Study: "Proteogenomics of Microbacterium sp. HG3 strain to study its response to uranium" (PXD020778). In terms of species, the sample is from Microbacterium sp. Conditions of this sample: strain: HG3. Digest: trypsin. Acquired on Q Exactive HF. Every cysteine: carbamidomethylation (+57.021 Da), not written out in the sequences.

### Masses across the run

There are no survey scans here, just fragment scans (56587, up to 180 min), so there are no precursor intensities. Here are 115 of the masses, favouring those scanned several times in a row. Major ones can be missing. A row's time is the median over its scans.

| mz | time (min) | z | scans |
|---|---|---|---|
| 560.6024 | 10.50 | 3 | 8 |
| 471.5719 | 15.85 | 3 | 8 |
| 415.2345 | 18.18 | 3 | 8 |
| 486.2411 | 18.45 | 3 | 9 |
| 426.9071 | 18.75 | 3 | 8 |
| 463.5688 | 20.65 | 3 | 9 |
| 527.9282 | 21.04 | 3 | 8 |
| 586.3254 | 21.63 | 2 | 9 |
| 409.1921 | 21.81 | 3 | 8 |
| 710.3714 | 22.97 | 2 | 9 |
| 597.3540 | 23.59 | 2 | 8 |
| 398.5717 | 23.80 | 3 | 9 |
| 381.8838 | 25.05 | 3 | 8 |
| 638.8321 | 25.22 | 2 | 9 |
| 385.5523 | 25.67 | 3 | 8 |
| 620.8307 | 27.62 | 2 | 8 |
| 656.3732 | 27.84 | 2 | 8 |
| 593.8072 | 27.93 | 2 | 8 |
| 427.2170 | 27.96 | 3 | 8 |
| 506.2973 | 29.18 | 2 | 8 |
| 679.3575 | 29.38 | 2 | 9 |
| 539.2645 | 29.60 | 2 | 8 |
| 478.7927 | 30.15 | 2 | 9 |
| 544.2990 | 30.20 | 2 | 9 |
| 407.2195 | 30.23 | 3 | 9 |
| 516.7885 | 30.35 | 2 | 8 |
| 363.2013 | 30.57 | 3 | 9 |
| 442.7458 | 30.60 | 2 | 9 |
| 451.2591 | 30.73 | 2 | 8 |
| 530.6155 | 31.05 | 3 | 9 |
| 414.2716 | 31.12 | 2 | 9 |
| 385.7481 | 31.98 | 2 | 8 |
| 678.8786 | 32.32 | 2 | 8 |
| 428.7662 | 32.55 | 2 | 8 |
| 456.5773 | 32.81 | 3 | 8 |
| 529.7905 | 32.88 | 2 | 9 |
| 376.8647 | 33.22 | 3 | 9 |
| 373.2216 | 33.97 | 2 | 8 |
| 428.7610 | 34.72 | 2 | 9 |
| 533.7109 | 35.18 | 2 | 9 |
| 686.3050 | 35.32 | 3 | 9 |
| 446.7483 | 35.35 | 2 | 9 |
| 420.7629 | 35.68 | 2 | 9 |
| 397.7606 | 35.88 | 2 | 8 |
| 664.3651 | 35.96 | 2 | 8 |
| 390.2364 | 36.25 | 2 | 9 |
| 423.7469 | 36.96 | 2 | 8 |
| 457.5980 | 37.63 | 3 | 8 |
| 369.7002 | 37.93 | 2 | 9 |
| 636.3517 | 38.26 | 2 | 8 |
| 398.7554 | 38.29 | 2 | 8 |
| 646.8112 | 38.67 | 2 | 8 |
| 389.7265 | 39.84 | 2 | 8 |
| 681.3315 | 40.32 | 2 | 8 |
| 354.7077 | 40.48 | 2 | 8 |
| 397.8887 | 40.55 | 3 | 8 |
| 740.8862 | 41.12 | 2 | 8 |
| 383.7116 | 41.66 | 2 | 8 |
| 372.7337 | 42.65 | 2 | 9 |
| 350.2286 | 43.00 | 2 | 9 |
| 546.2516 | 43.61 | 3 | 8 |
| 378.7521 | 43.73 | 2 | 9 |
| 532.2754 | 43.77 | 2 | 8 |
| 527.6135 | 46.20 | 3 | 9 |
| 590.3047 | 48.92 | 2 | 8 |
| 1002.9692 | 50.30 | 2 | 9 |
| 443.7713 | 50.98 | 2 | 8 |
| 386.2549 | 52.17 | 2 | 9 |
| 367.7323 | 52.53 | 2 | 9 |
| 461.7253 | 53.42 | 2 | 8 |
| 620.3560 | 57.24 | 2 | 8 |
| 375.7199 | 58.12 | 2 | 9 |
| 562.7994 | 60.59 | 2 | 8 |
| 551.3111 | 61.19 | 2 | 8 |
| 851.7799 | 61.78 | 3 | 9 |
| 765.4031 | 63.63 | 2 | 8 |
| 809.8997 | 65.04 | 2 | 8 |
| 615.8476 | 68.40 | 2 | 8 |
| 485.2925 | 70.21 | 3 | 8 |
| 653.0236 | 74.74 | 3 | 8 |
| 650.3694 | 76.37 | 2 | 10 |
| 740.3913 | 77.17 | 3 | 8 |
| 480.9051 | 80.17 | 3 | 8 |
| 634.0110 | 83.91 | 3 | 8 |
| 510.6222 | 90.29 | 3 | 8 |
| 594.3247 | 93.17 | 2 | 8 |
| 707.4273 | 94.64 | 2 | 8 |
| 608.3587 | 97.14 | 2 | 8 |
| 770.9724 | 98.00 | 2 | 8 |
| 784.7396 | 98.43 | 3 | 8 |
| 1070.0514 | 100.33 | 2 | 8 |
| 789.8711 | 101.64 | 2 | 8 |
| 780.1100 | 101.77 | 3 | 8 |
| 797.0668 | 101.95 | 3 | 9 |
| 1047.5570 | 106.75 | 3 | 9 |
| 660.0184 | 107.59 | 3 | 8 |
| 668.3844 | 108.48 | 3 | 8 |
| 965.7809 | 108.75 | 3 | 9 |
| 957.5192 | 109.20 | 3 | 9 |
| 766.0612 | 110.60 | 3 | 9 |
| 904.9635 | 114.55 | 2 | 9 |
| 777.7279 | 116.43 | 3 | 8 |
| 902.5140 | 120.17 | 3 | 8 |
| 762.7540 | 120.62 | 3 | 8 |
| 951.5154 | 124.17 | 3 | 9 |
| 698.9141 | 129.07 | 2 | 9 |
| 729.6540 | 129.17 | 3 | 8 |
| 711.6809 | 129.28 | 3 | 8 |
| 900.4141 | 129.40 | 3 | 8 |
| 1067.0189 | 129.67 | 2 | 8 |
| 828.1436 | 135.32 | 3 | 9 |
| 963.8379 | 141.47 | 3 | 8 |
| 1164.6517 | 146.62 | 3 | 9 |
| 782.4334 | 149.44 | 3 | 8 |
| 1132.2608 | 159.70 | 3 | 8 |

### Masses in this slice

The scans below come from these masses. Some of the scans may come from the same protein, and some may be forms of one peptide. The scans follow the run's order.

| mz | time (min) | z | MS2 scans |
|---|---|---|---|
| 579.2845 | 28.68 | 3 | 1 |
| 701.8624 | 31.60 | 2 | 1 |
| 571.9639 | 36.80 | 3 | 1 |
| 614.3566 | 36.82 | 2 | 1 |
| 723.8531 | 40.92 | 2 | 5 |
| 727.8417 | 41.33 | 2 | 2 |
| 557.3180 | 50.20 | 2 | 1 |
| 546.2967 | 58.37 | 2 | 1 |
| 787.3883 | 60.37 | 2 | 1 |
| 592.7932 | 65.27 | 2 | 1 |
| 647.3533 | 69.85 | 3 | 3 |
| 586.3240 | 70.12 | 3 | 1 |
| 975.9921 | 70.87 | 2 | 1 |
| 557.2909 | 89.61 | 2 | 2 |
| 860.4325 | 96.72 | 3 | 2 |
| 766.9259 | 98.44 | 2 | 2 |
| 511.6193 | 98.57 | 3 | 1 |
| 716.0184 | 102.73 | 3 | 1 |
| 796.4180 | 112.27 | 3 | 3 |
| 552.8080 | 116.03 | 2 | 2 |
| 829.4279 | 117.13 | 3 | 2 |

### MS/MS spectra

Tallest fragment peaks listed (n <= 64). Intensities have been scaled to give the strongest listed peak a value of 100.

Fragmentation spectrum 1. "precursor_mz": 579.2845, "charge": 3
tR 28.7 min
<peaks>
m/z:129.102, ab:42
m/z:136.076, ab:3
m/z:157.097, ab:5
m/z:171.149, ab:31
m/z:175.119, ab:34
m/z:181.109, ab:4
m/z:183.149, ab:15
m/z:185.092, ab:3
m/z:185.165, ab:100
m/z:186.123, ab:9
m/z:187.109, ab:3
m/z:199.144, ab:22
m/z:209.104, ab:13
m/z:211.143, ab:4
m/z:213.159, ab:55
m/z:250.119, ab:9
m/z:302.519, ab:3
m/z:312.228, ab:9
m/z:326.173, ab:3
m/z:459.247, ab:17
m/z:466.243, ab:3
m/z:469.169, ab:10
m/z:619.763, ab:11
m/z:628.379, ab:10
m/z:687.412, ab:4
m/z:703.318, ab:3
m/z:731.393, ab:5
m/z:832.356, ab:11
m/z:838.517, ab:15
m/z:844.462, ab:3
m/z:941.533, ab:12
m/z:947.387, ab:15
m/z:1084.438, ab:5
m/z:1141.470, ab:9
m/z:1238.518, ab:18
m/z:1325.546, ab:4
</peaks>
Fragment ions: y(1) +R (175.119), y(3) +FH (459.247), y(5) +ED (703.318), y(6) +E (832.356), y(7) +D (947.387), y(8) +H (1084.438), y(9) +G (1141.470), y(10) +P (1238.518), y(10)++ (619.763), y(11) +S (1325.546), b(2) +IV (213.159), b(3) +V (312.228), a(2) (185.165), int SP-CO (157.097), int VV-CO (171.149), int SP (185.092), int VS (187.109), int VV (199.144)
Match: IVVVSPGHDEEDFHR, 0.99

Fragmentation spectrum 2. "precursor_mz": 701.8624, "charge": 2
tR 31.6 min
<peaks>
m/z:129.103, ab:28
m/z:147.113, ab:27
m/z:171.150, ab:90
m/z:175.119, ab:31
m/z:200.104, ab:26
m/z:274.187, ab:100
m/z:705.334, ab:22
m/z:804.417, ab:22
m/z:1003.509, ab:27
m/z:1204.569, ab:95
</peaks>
Fragment ions: y(1) +R (175.119), y(2) +V (274.187), y(6) (705.334), y(7) +V (804.417), y(9) +AQ (1003.509), y(12) +GGS (1204.569), a(2) (171.150), int AQ (200.104)
Match: VVGGSAQVCGVDVR, 0.90

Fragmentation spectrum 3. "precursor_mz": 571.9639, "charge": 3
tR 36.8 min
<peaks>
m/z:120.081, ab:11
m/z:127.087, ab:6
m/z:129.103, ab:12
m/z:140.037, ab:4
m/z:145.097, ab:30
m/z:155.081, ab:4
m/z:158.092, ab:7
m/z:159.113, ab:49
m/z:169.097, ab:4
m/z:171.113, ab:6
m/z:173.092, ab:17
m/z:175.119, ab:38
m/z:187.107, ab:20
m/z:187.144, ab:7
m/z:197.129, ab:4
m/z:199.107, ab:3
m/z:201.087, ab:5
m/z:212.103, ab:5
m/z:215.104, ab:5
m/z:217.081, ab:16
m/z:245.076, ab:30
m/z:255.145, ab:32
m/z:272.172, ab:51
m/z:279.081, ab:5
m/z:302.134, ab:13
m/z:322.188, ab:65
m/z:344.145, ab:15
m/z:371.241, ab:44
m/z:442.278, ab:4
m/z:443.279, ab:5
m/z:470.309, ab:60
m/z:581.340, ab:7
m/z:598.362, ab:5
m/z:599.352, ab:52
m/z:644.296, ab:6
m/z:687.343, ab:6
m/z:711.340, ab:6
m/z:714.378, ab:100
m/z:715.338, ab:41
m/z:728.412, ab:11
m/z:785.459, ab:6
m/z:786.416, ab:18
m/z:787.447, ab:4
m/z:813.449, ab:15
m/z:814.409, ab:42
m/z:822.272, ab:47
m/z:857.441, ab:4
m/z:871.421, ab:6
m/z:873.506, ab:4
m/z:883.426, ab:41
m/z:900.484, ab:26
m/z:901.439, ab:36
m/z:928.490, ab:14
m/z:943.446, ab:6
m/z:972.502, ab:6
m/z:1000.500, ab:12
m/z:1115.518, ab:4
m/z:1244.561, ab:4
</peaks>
Fragment ions: y(1) +R (175.119), y(2) +P (272.172), y(3) +V (371.241), y(4) +V (470.309), y(5) +E (599.352), y(6) +D (714.378), y(7) +V (813.449), y(8) +S (900.484), b(2) +AT (173.092), b(6) (644.296), b(7) +A (715.338), b(8) +V (814.409), b(9) +S (901.439), b(10) +V (1000.500), b(12) +DE (1244.561), y(1)-NH3 (158.092), y(2)-NH3 (255.145), y(5)-H2O (581.340), b(2)-H2O (155.081), b(3)-H2O (212.103), b(9)-H2O (883.426), a(2) (145.097), a(7) (687.343), a(8) (786.416), precursor++ (857.441), int VS-CO (159.113), int VS-H2O (169.097), int AV (171.113), int VS (187.107), int VP (197.129), int EA (201.087), int VD (215.104), int DE-CO (217.081), int DE (245.076), int SVD (302.134), int VDE (344.145)
Match: ATGEREAVSVDEVVPR, 0.99

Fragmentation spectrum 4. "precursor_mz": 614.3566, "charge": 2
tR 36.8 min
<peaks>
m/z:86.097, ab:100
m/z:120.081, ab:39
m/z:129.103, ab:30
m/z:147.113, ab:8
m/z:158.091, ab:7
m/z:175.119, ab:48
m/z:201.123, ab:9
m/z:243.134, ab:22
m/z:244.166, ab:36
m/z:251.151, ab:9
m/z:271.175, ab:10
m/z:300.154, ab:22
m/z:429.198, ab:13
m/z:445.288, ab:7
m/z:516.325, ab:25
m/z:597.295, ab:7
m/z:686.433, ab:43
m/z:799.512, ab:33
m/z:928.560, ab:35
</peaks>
Fragment ions: y(1) +R (175.119), y(4) +AAK (445.288), y(5) +A (516.325), y(7) +AV (686.433), y(8) +L (799.512), y(9) +E (928.560), b(3) +ADI (300.154), b(4) +E (429.198), y(1)-NH3 (158.091), int IE (243.134), int AAK (271.175), immonium L/I (86.097)
Match: ADIELAVAAAKR, 0.99

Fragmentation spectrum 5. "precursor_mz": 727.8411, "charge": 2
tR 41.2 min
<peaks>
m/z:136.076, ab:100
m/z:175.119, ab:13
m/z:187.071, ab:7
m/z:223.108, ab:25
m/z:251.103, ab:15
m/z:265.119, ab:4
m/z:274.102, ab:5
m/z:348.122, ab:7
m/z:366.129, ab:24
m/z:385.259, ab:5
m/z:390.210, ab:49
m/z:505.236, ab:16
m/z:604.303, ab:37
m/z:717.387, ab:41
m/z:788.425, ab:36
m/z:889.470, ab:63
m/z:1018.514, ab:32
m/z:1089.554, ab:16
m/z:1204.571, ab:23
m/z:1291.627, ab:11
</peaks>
Fragment ions: y(1) +R (175.119), y(4) +GAS (390.210), y(5) +D (505.236), y(6) +V (604.303), y(7) +I (717.387), y(8) +A (788.425), y(9) +T (889.470), y(10) +E (1018.514), y(11) +A (1089.554), y(12) +D (1204.571), y(13) +S (1291.627), b(2) +YS (251.103), b(3) +D (366.129), b(3)-H2O (348.122), a(2) (223.108), int DA (187.071), int SDA (274.102), immonium Y (136.076)
Match: YSDAETAIVDGASR, 0.99

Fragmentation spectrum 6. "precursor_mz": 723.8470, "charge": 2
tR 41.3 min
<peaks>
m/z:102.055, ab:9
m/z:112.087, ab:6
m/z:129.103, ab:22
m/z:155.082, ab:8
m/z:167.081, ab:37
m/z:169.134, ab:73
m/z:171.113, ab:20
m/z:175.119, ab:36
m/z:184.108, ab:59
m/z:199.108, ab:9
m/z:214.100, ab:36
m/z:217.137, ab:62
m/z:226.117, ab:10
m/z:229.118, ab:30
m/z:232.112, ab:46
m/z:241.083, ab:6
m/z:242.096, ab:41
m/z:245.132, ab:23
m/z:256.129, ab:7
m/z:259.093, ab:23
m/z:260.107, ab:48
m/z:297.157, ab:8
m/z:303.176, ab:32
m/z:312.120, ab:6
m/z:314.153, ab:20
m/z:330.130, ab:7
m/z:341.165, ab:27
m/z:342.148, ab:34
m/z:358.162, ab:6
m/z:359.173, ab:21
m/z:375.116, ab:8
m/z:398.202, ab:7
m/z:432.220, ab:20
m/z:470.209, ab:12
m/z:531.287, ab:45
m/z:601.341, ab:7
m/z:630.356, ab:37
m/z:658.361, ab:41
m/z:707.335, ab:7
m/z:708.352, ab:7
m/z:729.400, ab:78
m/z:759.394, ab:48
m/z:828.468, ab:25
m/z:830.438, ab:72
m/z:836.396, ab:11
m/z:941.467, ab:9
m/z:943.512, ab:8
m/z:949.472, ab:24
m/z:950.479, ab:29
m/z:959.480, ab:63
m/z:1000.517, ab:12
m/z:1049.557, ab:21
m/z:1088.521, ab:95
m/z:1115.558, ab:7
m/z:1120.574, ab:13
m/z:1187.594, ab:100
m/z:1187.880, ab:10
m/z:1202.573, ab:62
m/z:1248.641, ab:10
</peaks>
Fragment ions: y(1) +R (175.119), y(3) +GA (303.176), y(4) +E (432.220), y(5) +V (531.287), y(6) +V (630.356), y(7) +E (759.394), y(8) +A (830.438), y(9) +E (959.480), y(10) +E (1088.521), y(11) +V (1187.594), b(2) +QM (260.107), b(3) +V (359.173), y(9)-H2O (941.467), b(2)-H2O (242.096), b(3)-H2O (341.165), b(3)-NH3 (342.148), b(4)-H2O (470.209), a(2) (232.112), int VE (229.118), int EE-H2O (241.083), int EE (259.093), int EEA-H2O (312.120), int EEA (330.130), int VEE (358.162), immonium E (102.055), immonium R-NH3 (112.087)
Match: QMVEEAEVVEGAR, 0.99
Likely interfering peptide: LMSDGDVAGGINAAR [z=2] - b(2) (245.132), y(6) (601.341), y(7) (658.361), y(8) (729.400), y(9) (828.468), y(11) (1000.517), y(13) (1202.573)

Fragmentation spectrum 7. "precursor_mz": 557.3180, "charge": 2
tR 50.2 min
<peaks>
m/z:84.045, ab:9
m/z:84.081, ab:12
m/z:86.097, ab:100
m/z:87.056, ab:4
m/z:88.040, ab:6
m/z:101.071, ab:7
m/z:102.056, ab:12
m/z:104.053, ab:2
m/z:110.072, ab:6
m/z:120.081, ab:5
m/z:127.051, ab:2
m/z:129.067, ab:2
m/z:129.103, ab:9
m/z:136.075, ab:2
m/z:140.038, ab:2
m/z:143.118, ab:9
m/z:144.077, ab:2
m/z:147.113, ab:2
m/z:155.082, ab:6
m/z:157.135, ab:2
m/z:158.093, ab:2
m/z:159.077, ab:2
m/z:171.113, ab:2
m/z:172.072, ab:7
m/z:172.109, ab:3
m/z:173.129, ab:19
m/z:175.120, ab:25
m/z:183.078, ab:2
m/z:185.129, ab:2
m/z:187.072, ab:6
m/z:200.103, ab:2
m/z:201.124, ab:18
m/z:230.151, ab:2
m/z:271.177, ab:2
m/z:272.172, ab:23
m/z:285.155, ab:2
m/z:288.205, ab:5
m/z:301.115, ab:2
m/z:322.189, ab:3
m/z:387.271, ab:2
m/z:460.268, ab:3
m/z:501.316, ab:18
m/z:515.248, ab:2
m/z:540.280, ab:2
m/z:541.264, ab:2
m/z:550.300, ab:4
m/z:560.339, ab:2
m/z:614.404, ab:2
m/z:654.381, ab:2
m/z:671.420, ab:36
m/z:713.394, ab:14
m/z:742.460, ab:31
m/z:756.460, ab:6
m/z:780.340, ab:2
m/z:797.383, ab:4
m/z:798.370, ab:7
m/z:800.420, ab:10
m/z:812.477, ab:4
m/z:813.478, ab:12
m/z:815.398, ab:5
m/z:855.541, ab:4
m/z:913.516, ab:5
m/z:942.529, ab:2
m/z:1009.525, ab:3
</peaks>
Fragment ions: y(1) +R (175.120), y(6) (713.394), y(7) +S (800.420), y(8) +L (913.516), b(2) +SL (201.124), y(1)-NH3 (158.093), a(2) (173.129), immonium E-H2O (84.045), immonium L/I (86.097), immonium Q (101.071), immonium E (102.056)
Match: SLLSPELQAR, 0.90

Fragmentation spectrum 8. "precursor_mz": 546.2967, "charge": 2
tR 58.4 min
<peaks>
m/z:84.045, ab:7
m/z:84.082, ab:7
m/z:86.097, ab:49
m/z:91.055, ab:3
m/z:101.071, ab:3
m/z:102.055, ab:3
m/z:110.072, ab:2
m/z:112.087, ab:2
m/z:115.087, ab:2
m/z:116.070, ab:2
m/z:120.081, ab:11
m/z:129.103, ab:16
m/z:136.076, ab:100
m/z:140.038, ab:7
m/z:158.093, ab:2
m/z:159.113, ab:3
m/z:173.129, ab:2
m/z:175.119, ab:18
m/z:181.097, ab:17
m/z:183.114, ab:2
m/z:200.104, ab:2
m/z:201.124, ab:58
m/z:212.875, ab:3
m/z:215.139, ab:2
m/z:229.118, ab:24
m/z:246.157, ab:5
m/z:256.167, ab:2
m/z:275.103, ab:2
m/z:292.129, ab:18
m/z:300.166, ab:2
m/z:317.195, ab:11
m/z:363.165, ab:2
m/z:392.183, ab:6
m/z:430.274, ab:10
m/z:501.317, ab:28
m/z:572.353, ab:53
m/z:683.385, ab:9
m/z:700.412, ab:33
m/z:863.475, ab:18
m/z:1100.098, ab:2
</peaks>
Fragment ions: y(1) +R (175.119), y(2) +A (246.157), y(3) +A (317.195), y(4) +L (430.274), y(5) +A (501.317), y(6) +A (572.353), y(7) +Q (700.412), y(8) +Y (863.475), b(2) +DL (229.118), b(3) +Y (392.183), y(1)-NH3 (158.093), y(3)-NH3 (300.166), y(7)-NH3 (683.385), a(2) (201.124), int QA (200.104), int AAL (256.167), int YQ (292.129), int YQA (363.165), immonium Q-NH3 (84.045), immonium L/I (86.097), immonium Q (101.071), immonium R-NH3 (112.087), immonium Y (136.076)
Match: DLYQAALAAR, 0.99

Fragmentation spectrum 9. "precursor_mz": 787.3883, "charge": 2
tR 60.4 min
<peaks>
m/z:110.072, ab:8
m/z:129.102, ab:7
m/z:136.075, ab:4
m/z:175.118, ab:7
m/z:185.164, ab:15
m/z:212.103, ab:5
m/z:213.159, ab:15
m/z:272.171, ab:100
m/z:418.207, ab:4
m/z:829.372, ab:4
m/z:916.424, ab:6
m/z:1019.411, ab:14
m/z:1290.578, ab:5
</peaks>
Fragment ions: y(1) +R (175.118), y(2) +P (272.171), y(8) (916.424), y(12) (1290.578), b(2) +LV (213.159), a(2) (185.164), int PGG (212.103), immonium Y (136.075)
Match: LVAPGGYSPVDMDPR, 0.90

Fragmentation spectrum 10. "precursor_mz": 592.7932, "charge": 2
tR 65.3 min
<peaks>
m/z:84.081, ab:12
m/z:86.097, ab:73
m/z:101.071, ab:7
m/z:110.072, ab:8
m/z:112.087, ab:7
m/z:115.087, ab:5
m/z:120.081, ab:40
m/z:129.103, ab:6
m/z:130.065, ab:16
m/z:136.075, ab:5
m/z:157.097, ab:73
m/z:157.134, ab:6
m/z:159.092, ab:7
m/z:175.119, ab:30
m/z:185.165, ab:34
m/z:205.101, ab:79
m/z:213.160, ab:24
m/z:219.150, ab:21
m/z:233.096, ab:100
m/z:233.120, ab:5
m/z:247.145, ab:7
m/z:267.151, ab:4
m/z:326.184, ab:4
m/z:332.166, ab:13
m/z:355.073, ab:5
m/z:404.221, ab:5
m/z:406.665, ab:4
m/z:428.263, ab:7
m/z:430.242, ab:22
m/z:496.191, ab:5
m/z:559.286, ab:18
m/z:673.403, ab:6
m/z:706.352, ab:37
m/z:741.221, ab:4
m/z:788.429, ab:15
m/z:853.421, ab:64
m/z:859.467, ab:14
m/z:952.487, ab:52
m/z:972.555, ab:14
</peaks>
Fragment ions: y(1) +R (175.119), y(4) +SPA (430.242), y(5) +E (559.286), y(6) +F (706.352), y(7) +F (853.421), y(8) +V (952.487), b(2) +TM (233.096), b(3) +V (332.166), y(3)-NH3 (326.184), a(2) (205.101), int VF-CO (219.150), int VF (247.145), immonium R-NH3 (112.087), immonium F (120.081)
Match: TMVFFESPAR, 0.99
Likely interfering peptide: LVLADGLVAASR [z=2] - b(2) (213.160), y(7) (673.403), y(8) (788.429), y(9) (859.467), y(10) (972.555)

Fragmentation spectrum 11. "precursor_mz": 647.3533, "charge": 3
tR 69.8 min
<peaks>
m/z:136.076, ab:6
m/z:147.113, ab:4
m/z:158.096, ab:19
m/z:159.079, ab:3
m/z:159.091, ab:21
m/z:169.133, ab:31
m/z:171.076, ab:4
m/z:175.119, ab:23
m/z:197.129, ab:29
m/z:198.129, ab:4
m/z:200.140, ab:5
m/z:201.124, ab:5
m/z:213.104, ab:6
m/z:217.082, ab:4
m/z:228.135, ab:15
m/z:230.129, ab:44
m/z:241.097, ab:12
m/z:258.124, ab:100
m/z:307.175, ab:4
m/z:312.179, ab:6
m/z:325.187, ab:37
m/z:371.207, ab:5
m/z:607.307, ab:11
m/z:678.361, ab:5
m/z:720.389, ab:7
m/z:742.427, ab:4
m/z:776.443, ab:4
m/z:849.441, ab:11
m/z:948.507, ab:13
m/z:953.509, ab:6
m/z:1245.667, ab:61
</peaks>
Fragment ions: y(1) +R (175.119), y(2) +H (312.179), y(5) +SAH (607.307), y(6) +L (720.389), y(7) +E (849.441), y(8) +V (948.507), y(11) +PSI (1245.667), b(2) +WA (258.124), b(3) +I (371.207), b(6)-NH3 (678.361), a(2) (230.129), int PV-CO (169.133), int PV (197.129), int VQ-CO (200.140), int SI (201.124), int VQ (228.135), int PVQ (325.187), immonium W (159.091)
Match: WAIPVQPSIVELSAHHR, 0.99

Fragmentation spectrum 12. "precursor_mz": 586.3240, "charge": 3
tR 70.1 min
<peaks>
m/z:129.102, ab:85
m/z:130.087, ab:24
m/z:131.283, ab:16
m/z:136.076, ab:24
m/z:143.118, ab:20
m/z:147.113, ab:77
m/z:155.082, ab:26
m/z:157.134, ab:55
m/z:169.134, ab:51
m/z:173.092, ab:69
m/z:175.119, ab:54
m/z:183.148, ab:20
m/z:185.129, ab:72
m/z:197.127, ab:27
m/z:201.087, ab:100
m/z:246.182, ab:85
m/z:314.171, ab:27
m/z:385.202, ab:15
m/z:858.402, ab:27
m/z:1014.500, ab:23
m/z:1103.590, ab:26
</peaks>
Fragment ions: y(1) +K (147.113), y(2) +V (246.182), y(9) (1103.590), b(2) +AE (201.087), b(3) +L (314.171), y(1)-H2O (129.102), y(1)-NH3 (130.087), a(2) (173.092), int LA-CO (157.134), int VP-CO (169.134), int LA (185.129), int VP (197.127)
Match: AELALGVPFRVENDVK, 0.90

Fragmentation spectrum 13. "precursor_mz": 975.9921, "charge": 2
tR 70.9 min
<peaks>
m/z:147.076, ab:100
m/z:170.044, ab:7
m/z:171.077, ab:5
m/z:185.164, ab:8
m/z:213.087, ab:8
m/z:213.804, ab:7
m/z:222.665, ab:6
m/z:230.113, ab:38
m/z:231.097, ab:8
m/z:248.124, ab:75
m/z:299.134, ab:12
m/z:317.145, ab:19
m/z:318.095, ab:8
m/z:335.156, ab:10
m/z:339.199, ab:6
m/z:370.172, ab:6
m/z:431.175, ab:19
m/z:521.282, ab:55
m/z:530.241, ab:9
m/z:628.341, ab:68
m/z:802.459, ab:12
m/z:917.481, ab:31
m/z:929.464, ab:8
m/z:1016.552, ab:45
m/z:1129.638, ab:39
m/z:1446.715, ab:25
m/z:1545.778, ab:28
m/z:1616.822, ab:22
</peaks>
Fragment ions: y(1) +Q (147.076), y(2) +T (248.124), y(3) +S (335.156), b(5) (521.282), b(8) +PAL (802.459), b(9) +D (917.481), b(10) +V (1016.552), b(11) +L (1129.638), b(14) +SDD (1446.715), b(15) +V (1545.778), b(16) +A (1616.822), y(2)-H2O (230.113), y(2)-NH3 (231.097), y(3)-H2O (317.145), int SDD (318.095), int LSDD (431.175)
Match: IAQHAPALDVLSDDVASTQ, 0.99

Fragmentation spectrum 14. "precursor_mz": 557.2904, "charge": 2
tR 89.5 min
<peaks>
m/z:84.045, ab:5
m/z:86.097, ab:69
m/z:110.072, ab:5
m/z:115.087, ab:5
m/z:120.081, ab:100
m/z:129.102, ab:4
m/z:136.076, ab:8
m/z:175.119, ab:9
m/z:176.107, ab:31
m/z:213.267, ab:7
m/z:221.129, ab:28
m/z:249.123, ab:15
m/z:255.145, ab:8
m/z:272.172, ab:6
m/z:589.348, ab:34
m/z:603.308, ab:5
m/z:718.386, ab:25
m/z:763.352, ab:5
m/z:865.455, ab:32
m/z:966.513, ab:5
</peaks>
Fragment ions: y(1) +R (175.119), y(2) +P (272.172), y(5) +GFL (589.348), y(6) +E (718.386), y(7) +F (865.455), y(8) +T (966.513), b(2) +FT (249.123), y(2)-NH3 (255.145), a(2) (221.129), immonium E-H2O (84.045), immonium L/I (86.097), immonium F (120.081)
Match: FTFEGFLPR, 0.99

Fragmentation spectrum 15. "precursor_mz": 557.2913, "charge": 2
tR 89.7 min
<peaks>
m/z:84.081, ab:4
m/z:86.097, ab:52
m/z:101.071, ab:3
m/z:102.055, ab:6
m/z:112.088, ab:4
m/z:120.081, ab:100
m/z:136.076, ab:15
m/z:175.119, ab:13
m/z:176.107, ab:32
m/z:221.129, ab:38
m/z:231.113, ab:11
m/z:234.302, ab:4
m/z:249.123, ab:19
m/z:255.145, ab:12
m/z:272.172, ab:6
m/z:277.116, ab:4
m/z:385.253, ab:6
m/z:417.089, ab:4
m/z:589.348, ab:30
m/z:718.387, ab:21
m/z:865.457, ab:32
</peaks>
Same precursor as scan 14 and at about the same time. The peaks in common include that scan's b(2), y(1), y(2), y(5), y(6) and y(7).
Fragment ions: y(1) +R (175.119), y(2) +P (272.172), y(3) +L (385.253), y(5) +GF (589.348), y(6) +E (718.387), y(7) +F (865.457), b(2) +FT (249.123), y(2)-NH3 (255.145), b(2)-H2O (231.113), a(2) (221.129), int FE (277.116), immonium L/I (86.097), immonium E (102.055), immonium R-NH3 (112.088), immonium F (120.081)
Match: FTFEGFLPR, 0.99

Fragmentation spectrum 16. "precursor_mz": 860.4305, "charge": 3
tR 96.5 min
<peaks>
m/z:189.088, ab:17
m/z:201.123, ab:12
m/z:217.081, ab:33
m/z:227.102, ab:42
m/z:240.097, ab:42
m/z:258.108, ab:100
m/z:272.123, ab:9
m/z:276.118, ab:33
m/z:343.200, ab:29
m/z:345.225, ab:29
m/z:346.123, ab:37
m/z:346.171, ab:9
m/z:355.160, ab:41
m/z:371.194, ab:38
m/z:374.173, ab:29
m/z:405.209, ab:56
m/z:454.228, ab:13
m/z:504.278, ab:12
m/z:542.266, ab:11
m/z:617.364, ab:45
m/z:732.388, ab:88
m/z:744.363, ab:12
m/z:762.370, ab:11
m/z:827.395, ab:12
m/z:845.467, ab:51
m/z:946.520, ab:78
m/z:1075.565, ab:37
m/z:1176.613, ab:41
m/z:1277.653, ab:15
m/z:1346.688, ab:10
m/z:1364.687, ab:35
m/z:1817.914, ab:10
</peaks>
Fragment ions: y(3) +TER (405.209), y(4) +V (504.278), y(5) +L (617.364), y(6) +D (732.388), y(7) +I (845.467), y(8) +T (946.520), y(9) +E (1075.565), y(10) +T (1176.613), y(11) +T (1277.653), y(12) +S (1364.687), y(17) (1817.914), b(2) +TS (189.088), b(3) +S (276.118), b(7) (762.370), y(12)-H2O (1346.688), b(3)-H2O (258.108), b(4)-H2O (371.194), b(7)-H2O (744.363), int SL (201.123), int PE (227.102), int PAGE (355.160), int PEF (374.173), int PAGEV (454.228)
Match: TSSLPEFPAGEVSTTETIDLVTER, 0.99

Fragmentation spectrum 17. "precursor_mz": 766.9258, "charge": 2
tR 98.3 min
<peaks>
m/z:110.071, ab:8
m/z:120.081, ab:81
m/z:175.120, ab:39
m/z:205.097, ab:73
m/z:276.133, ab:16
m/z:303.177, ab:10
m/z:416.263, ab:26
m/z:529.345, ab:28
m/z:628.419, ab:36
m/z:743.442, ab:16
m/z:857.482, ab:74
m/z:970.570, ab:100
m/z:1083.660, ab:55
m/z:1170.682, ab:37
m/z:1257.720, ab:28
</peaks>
Fragment ions: y(1) +R (175.120), y(2) +Q (303.177), y(3) +L (416.263), y(4) +L (529.345), y(5) +V (628.419), y(6) +D (743.442), y(7) +N (857.482), y(8) +L (970.570), y(9) +L (1083.660), y(10) +S (1170.682), y(11) +S (1257.720), b(2) +FG (205.097), b(3) +A (276.133), immonium F (120.081)
Match: FGASSLLNDVLLQR, 0.99

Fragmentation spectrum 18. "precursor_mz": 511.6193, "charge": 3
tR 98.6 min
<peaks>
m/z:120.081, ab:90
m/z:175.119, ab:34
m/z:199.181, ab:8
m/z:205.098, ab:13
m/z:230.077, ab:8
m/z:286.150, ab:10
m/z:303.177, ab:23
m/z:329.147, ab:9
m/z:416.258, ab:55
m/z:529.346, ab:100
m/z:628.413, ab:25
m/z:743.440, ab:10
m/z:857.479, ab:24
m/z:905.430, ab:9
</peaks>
Same neutral mass as scan 17, in a different charge state and at about the same time. Shared peaks include that scan's b(2), y(1), y(2), y(3), y(4), y(5), y(6) and y(7).
Fragment ions: y(1) +R (175.119), y(2) +Q (303.177), y(3) +L (416.258), y(4) +L (529.346), y(5) +V (628.413), y(6) +D (743.440), y(7) +N (857.479), b(2) +FG (205.098), b(9) (905.430), y(2)-NH3 (286.150), int ND (230.077), int NDV (329.147), immonium F (120.081)
Match: FGASSLLNDVLLQR, 0.99

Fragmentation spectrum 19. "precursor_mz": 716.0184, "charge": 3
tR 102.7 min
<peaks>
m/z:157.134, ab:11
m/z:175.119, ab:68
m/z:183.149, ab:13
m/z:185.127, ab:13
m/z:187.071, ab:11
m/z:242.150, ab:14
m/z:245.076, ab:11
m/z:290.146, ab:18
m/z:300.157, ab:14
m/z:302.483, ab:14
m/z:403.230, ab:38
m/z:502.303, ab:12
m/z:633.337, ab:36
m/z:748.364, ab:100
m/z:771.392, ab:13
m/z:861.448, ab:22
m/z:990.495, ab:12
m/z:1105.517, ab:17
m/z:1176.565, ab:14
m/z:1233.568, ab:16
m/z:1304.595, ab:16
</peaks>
Fragment ions: y(1) +R (175.119), y(2) +D (290.146), y(3) +I (403.230), y(4) +V (502.303), y(5) +M (633.337), y(6) +D (748.364), y(7) +I (861.448), y(8) +E (990.495), y(9) +D (1105.517), y(10) +A (1176.565), y(11) +G (1233.568), y(12) +A (1304.595), b(2) +LA (185.127), b(3) +D (300.157), b(8) (771.392), a(2) (157.134), int AD (187.071), int AVA (242.150), int DE (245.076)
Match: LADTAEAVAAGADEIDMVIDR, 0.99

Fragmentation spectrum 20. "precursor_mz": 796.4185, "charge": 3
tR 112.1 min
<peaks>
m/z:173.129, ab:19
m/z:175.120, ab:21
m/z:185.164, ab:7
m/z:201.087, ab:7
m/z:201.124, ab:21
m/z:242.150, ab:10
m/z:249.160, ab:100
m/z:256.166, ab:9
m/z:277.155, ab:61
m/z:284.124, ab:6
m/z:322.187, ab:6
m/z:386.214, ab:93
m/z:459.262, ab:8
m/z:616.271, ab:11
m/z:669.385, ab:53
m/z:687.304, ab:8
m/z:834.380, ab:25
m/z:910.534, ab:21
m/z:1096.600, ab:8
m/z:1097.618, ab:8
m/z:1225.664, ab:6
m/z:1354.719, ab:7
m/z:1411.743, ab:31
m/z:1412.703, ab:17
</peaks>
Fragment ions: y(1) +R (175.120), y(2) +F (322.187), y(5) +PHL (669.385), y(7) +LQ (910.534), y(8) +W (1096.600), y(9) +E (1225.664), b(2) +YL (277.155), b(4)-H2O (459.262), a(2) (249.160), int VT-CO (173.129), int AE (201.087), int VT (201.124), int LQ (242.150)
Match: YLVTVAETVGEEWLQPHLFR, 0.90

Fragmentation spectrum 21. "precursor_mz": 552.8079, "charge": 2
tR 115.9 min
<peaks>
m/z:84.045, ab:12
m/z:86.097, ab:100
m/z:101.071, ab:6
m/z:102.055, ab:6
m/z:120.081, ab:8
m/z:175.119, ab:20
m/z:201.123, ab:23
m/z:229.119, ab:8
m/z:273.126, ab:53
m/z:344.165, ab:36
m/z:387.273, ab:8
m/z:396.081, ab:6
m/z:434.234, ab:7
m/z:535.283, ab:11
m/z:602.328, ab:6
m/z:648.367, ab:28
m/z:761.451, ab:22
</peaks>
Fragment ions: y(1) +R (175.119), y(4) +TTG (434.234), y(5) +T (535.283), y(6) +L (648.367), y(7) +I (761.451), b(3) +[+42.0106]-MLG (344.165), immonium L/I (86.097)
Match: [+42.0106]-MLGILTTTGR, 0.99

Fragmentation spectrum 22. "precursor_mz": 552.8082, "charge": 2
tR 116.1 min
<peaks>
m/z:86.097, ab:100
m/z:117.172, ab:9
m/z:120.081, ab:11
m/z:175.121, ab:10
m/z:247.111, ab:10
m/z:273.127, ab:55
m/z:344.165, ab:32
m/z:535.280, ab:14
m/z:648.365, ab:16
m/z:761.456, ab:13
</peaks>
The same precursor as scan 21 and at about the same time. The peaks in common include that scan's b(3), y(1), y(5), y(6) and y(7).
Fragment ions: y(1) +R (175.121), y(5) (535.280), y(6) +L (648.365), y(7) +I (761.456), b(3) +[+42.0106]-MLG (344.165), immonium L/I (86.097)
Match: [+42.0106]-MLGILTTTGR, 0.90

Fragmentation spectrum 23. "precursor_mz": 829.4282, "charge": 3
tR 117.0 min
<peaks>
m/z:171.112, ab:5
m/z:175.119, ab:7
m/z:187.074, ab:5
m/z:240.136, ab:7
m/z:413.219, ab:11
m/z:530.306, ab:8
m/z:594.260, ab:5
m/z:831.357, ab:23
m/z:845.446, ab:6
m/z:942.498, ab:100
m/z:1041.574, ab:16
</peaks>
Fragment ions: y(1) +R (175.119), y(5) (530.306), y(8) +TVD (845.446), y(9) +P (942.498), y(10) +V (1041.574), b(8) (831.357), int GE (187.074)
Match: AGEDEVMVPFVSAIVPTVDVQAGR, 0.90

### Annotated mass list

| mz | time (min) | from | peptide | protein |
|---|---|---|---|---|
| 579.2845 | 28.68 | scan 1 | IVVVSPGHDEEDFHR | - |
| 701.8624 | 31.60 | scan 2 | VVGGSAQVCGVDVR | - |
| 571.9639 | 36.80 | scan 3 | ATGEREAVSVDEVVPR | - |
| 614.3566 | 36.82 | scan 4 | ADIELAVAAAKR | - |
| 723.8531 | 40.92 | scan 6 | QMVEEAEVVEGAR | - |
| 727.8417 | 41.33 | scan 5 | YSDAETAIVDGASR | - |
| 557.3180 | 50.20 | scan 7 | SLLSPELQAR | Sensor histidine kinase MtrB (A0AAD3X467) |
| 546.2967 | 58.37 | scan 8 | DLYQAALAAR | rsmI |
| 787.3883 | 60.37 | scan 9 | LVAPGGYSPVDMDPR | Sensor histidine kinase MtrB (A0AAD3X467) |
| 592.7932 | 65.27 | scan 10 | TMVFFESPAR | rsmI |
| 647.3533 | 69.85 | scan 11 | WAIPVQPSIVELSAHHR | - |
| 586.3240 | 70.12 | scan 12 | AELALGVPFRVENDVK | - |
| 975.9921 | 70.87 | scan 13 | IAQHAPALDVLSDDVASTQ | - |
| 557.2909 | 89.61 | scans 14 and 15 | FTFEGFLPR | rsmI |
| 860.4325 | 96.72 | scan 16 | TSSLPEFPAGEVSTTETIDLVTER | - |
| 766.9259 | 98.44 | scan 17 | FGASSLLNDVLLQR | deoC |
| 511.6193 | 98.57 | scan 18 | FGASSLLNDVLLQR | deoC |
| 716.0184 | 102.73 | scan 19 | LADTAEAVAAGADEIDMVIDR | deoC |
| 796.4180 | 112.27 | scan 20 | YLVTVAETVGEEWLQPHLFR | deoC |
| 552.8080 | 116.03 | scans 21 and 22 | [+42.0106]-MLGILTTTGR | - |
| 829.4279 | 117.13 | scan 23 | AGEDEVMVPFVSAIVPTVDVQAGR | - |

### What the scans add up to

- Scans 7 and 9: 2 peptides of Sensor histidine kinase MtrB (F6W70_05975, A0AAD3X467, Microbacterium maritypicum). These scans cover residues 141-150 and 394-408 of its 559 residues.
- Scans 8, 10, 14 and 15: 3 peptides of Ribosomal RNA small subunit methyltransferase I (rsmI, A0AAJ5SGU0, Microbacterium maritypicum). These scans cover residues 128-136, 154-163 and 262-271 of its 277 residues.
- Scans 17, 18, 19 and 20: 3 peptides of Deoxyribose-phosphate aldolase (deoC, A0ACD4BAI1, Microbacterium maritypicum). These scans cover residues 150-170 and 283-316 of its 333 residues.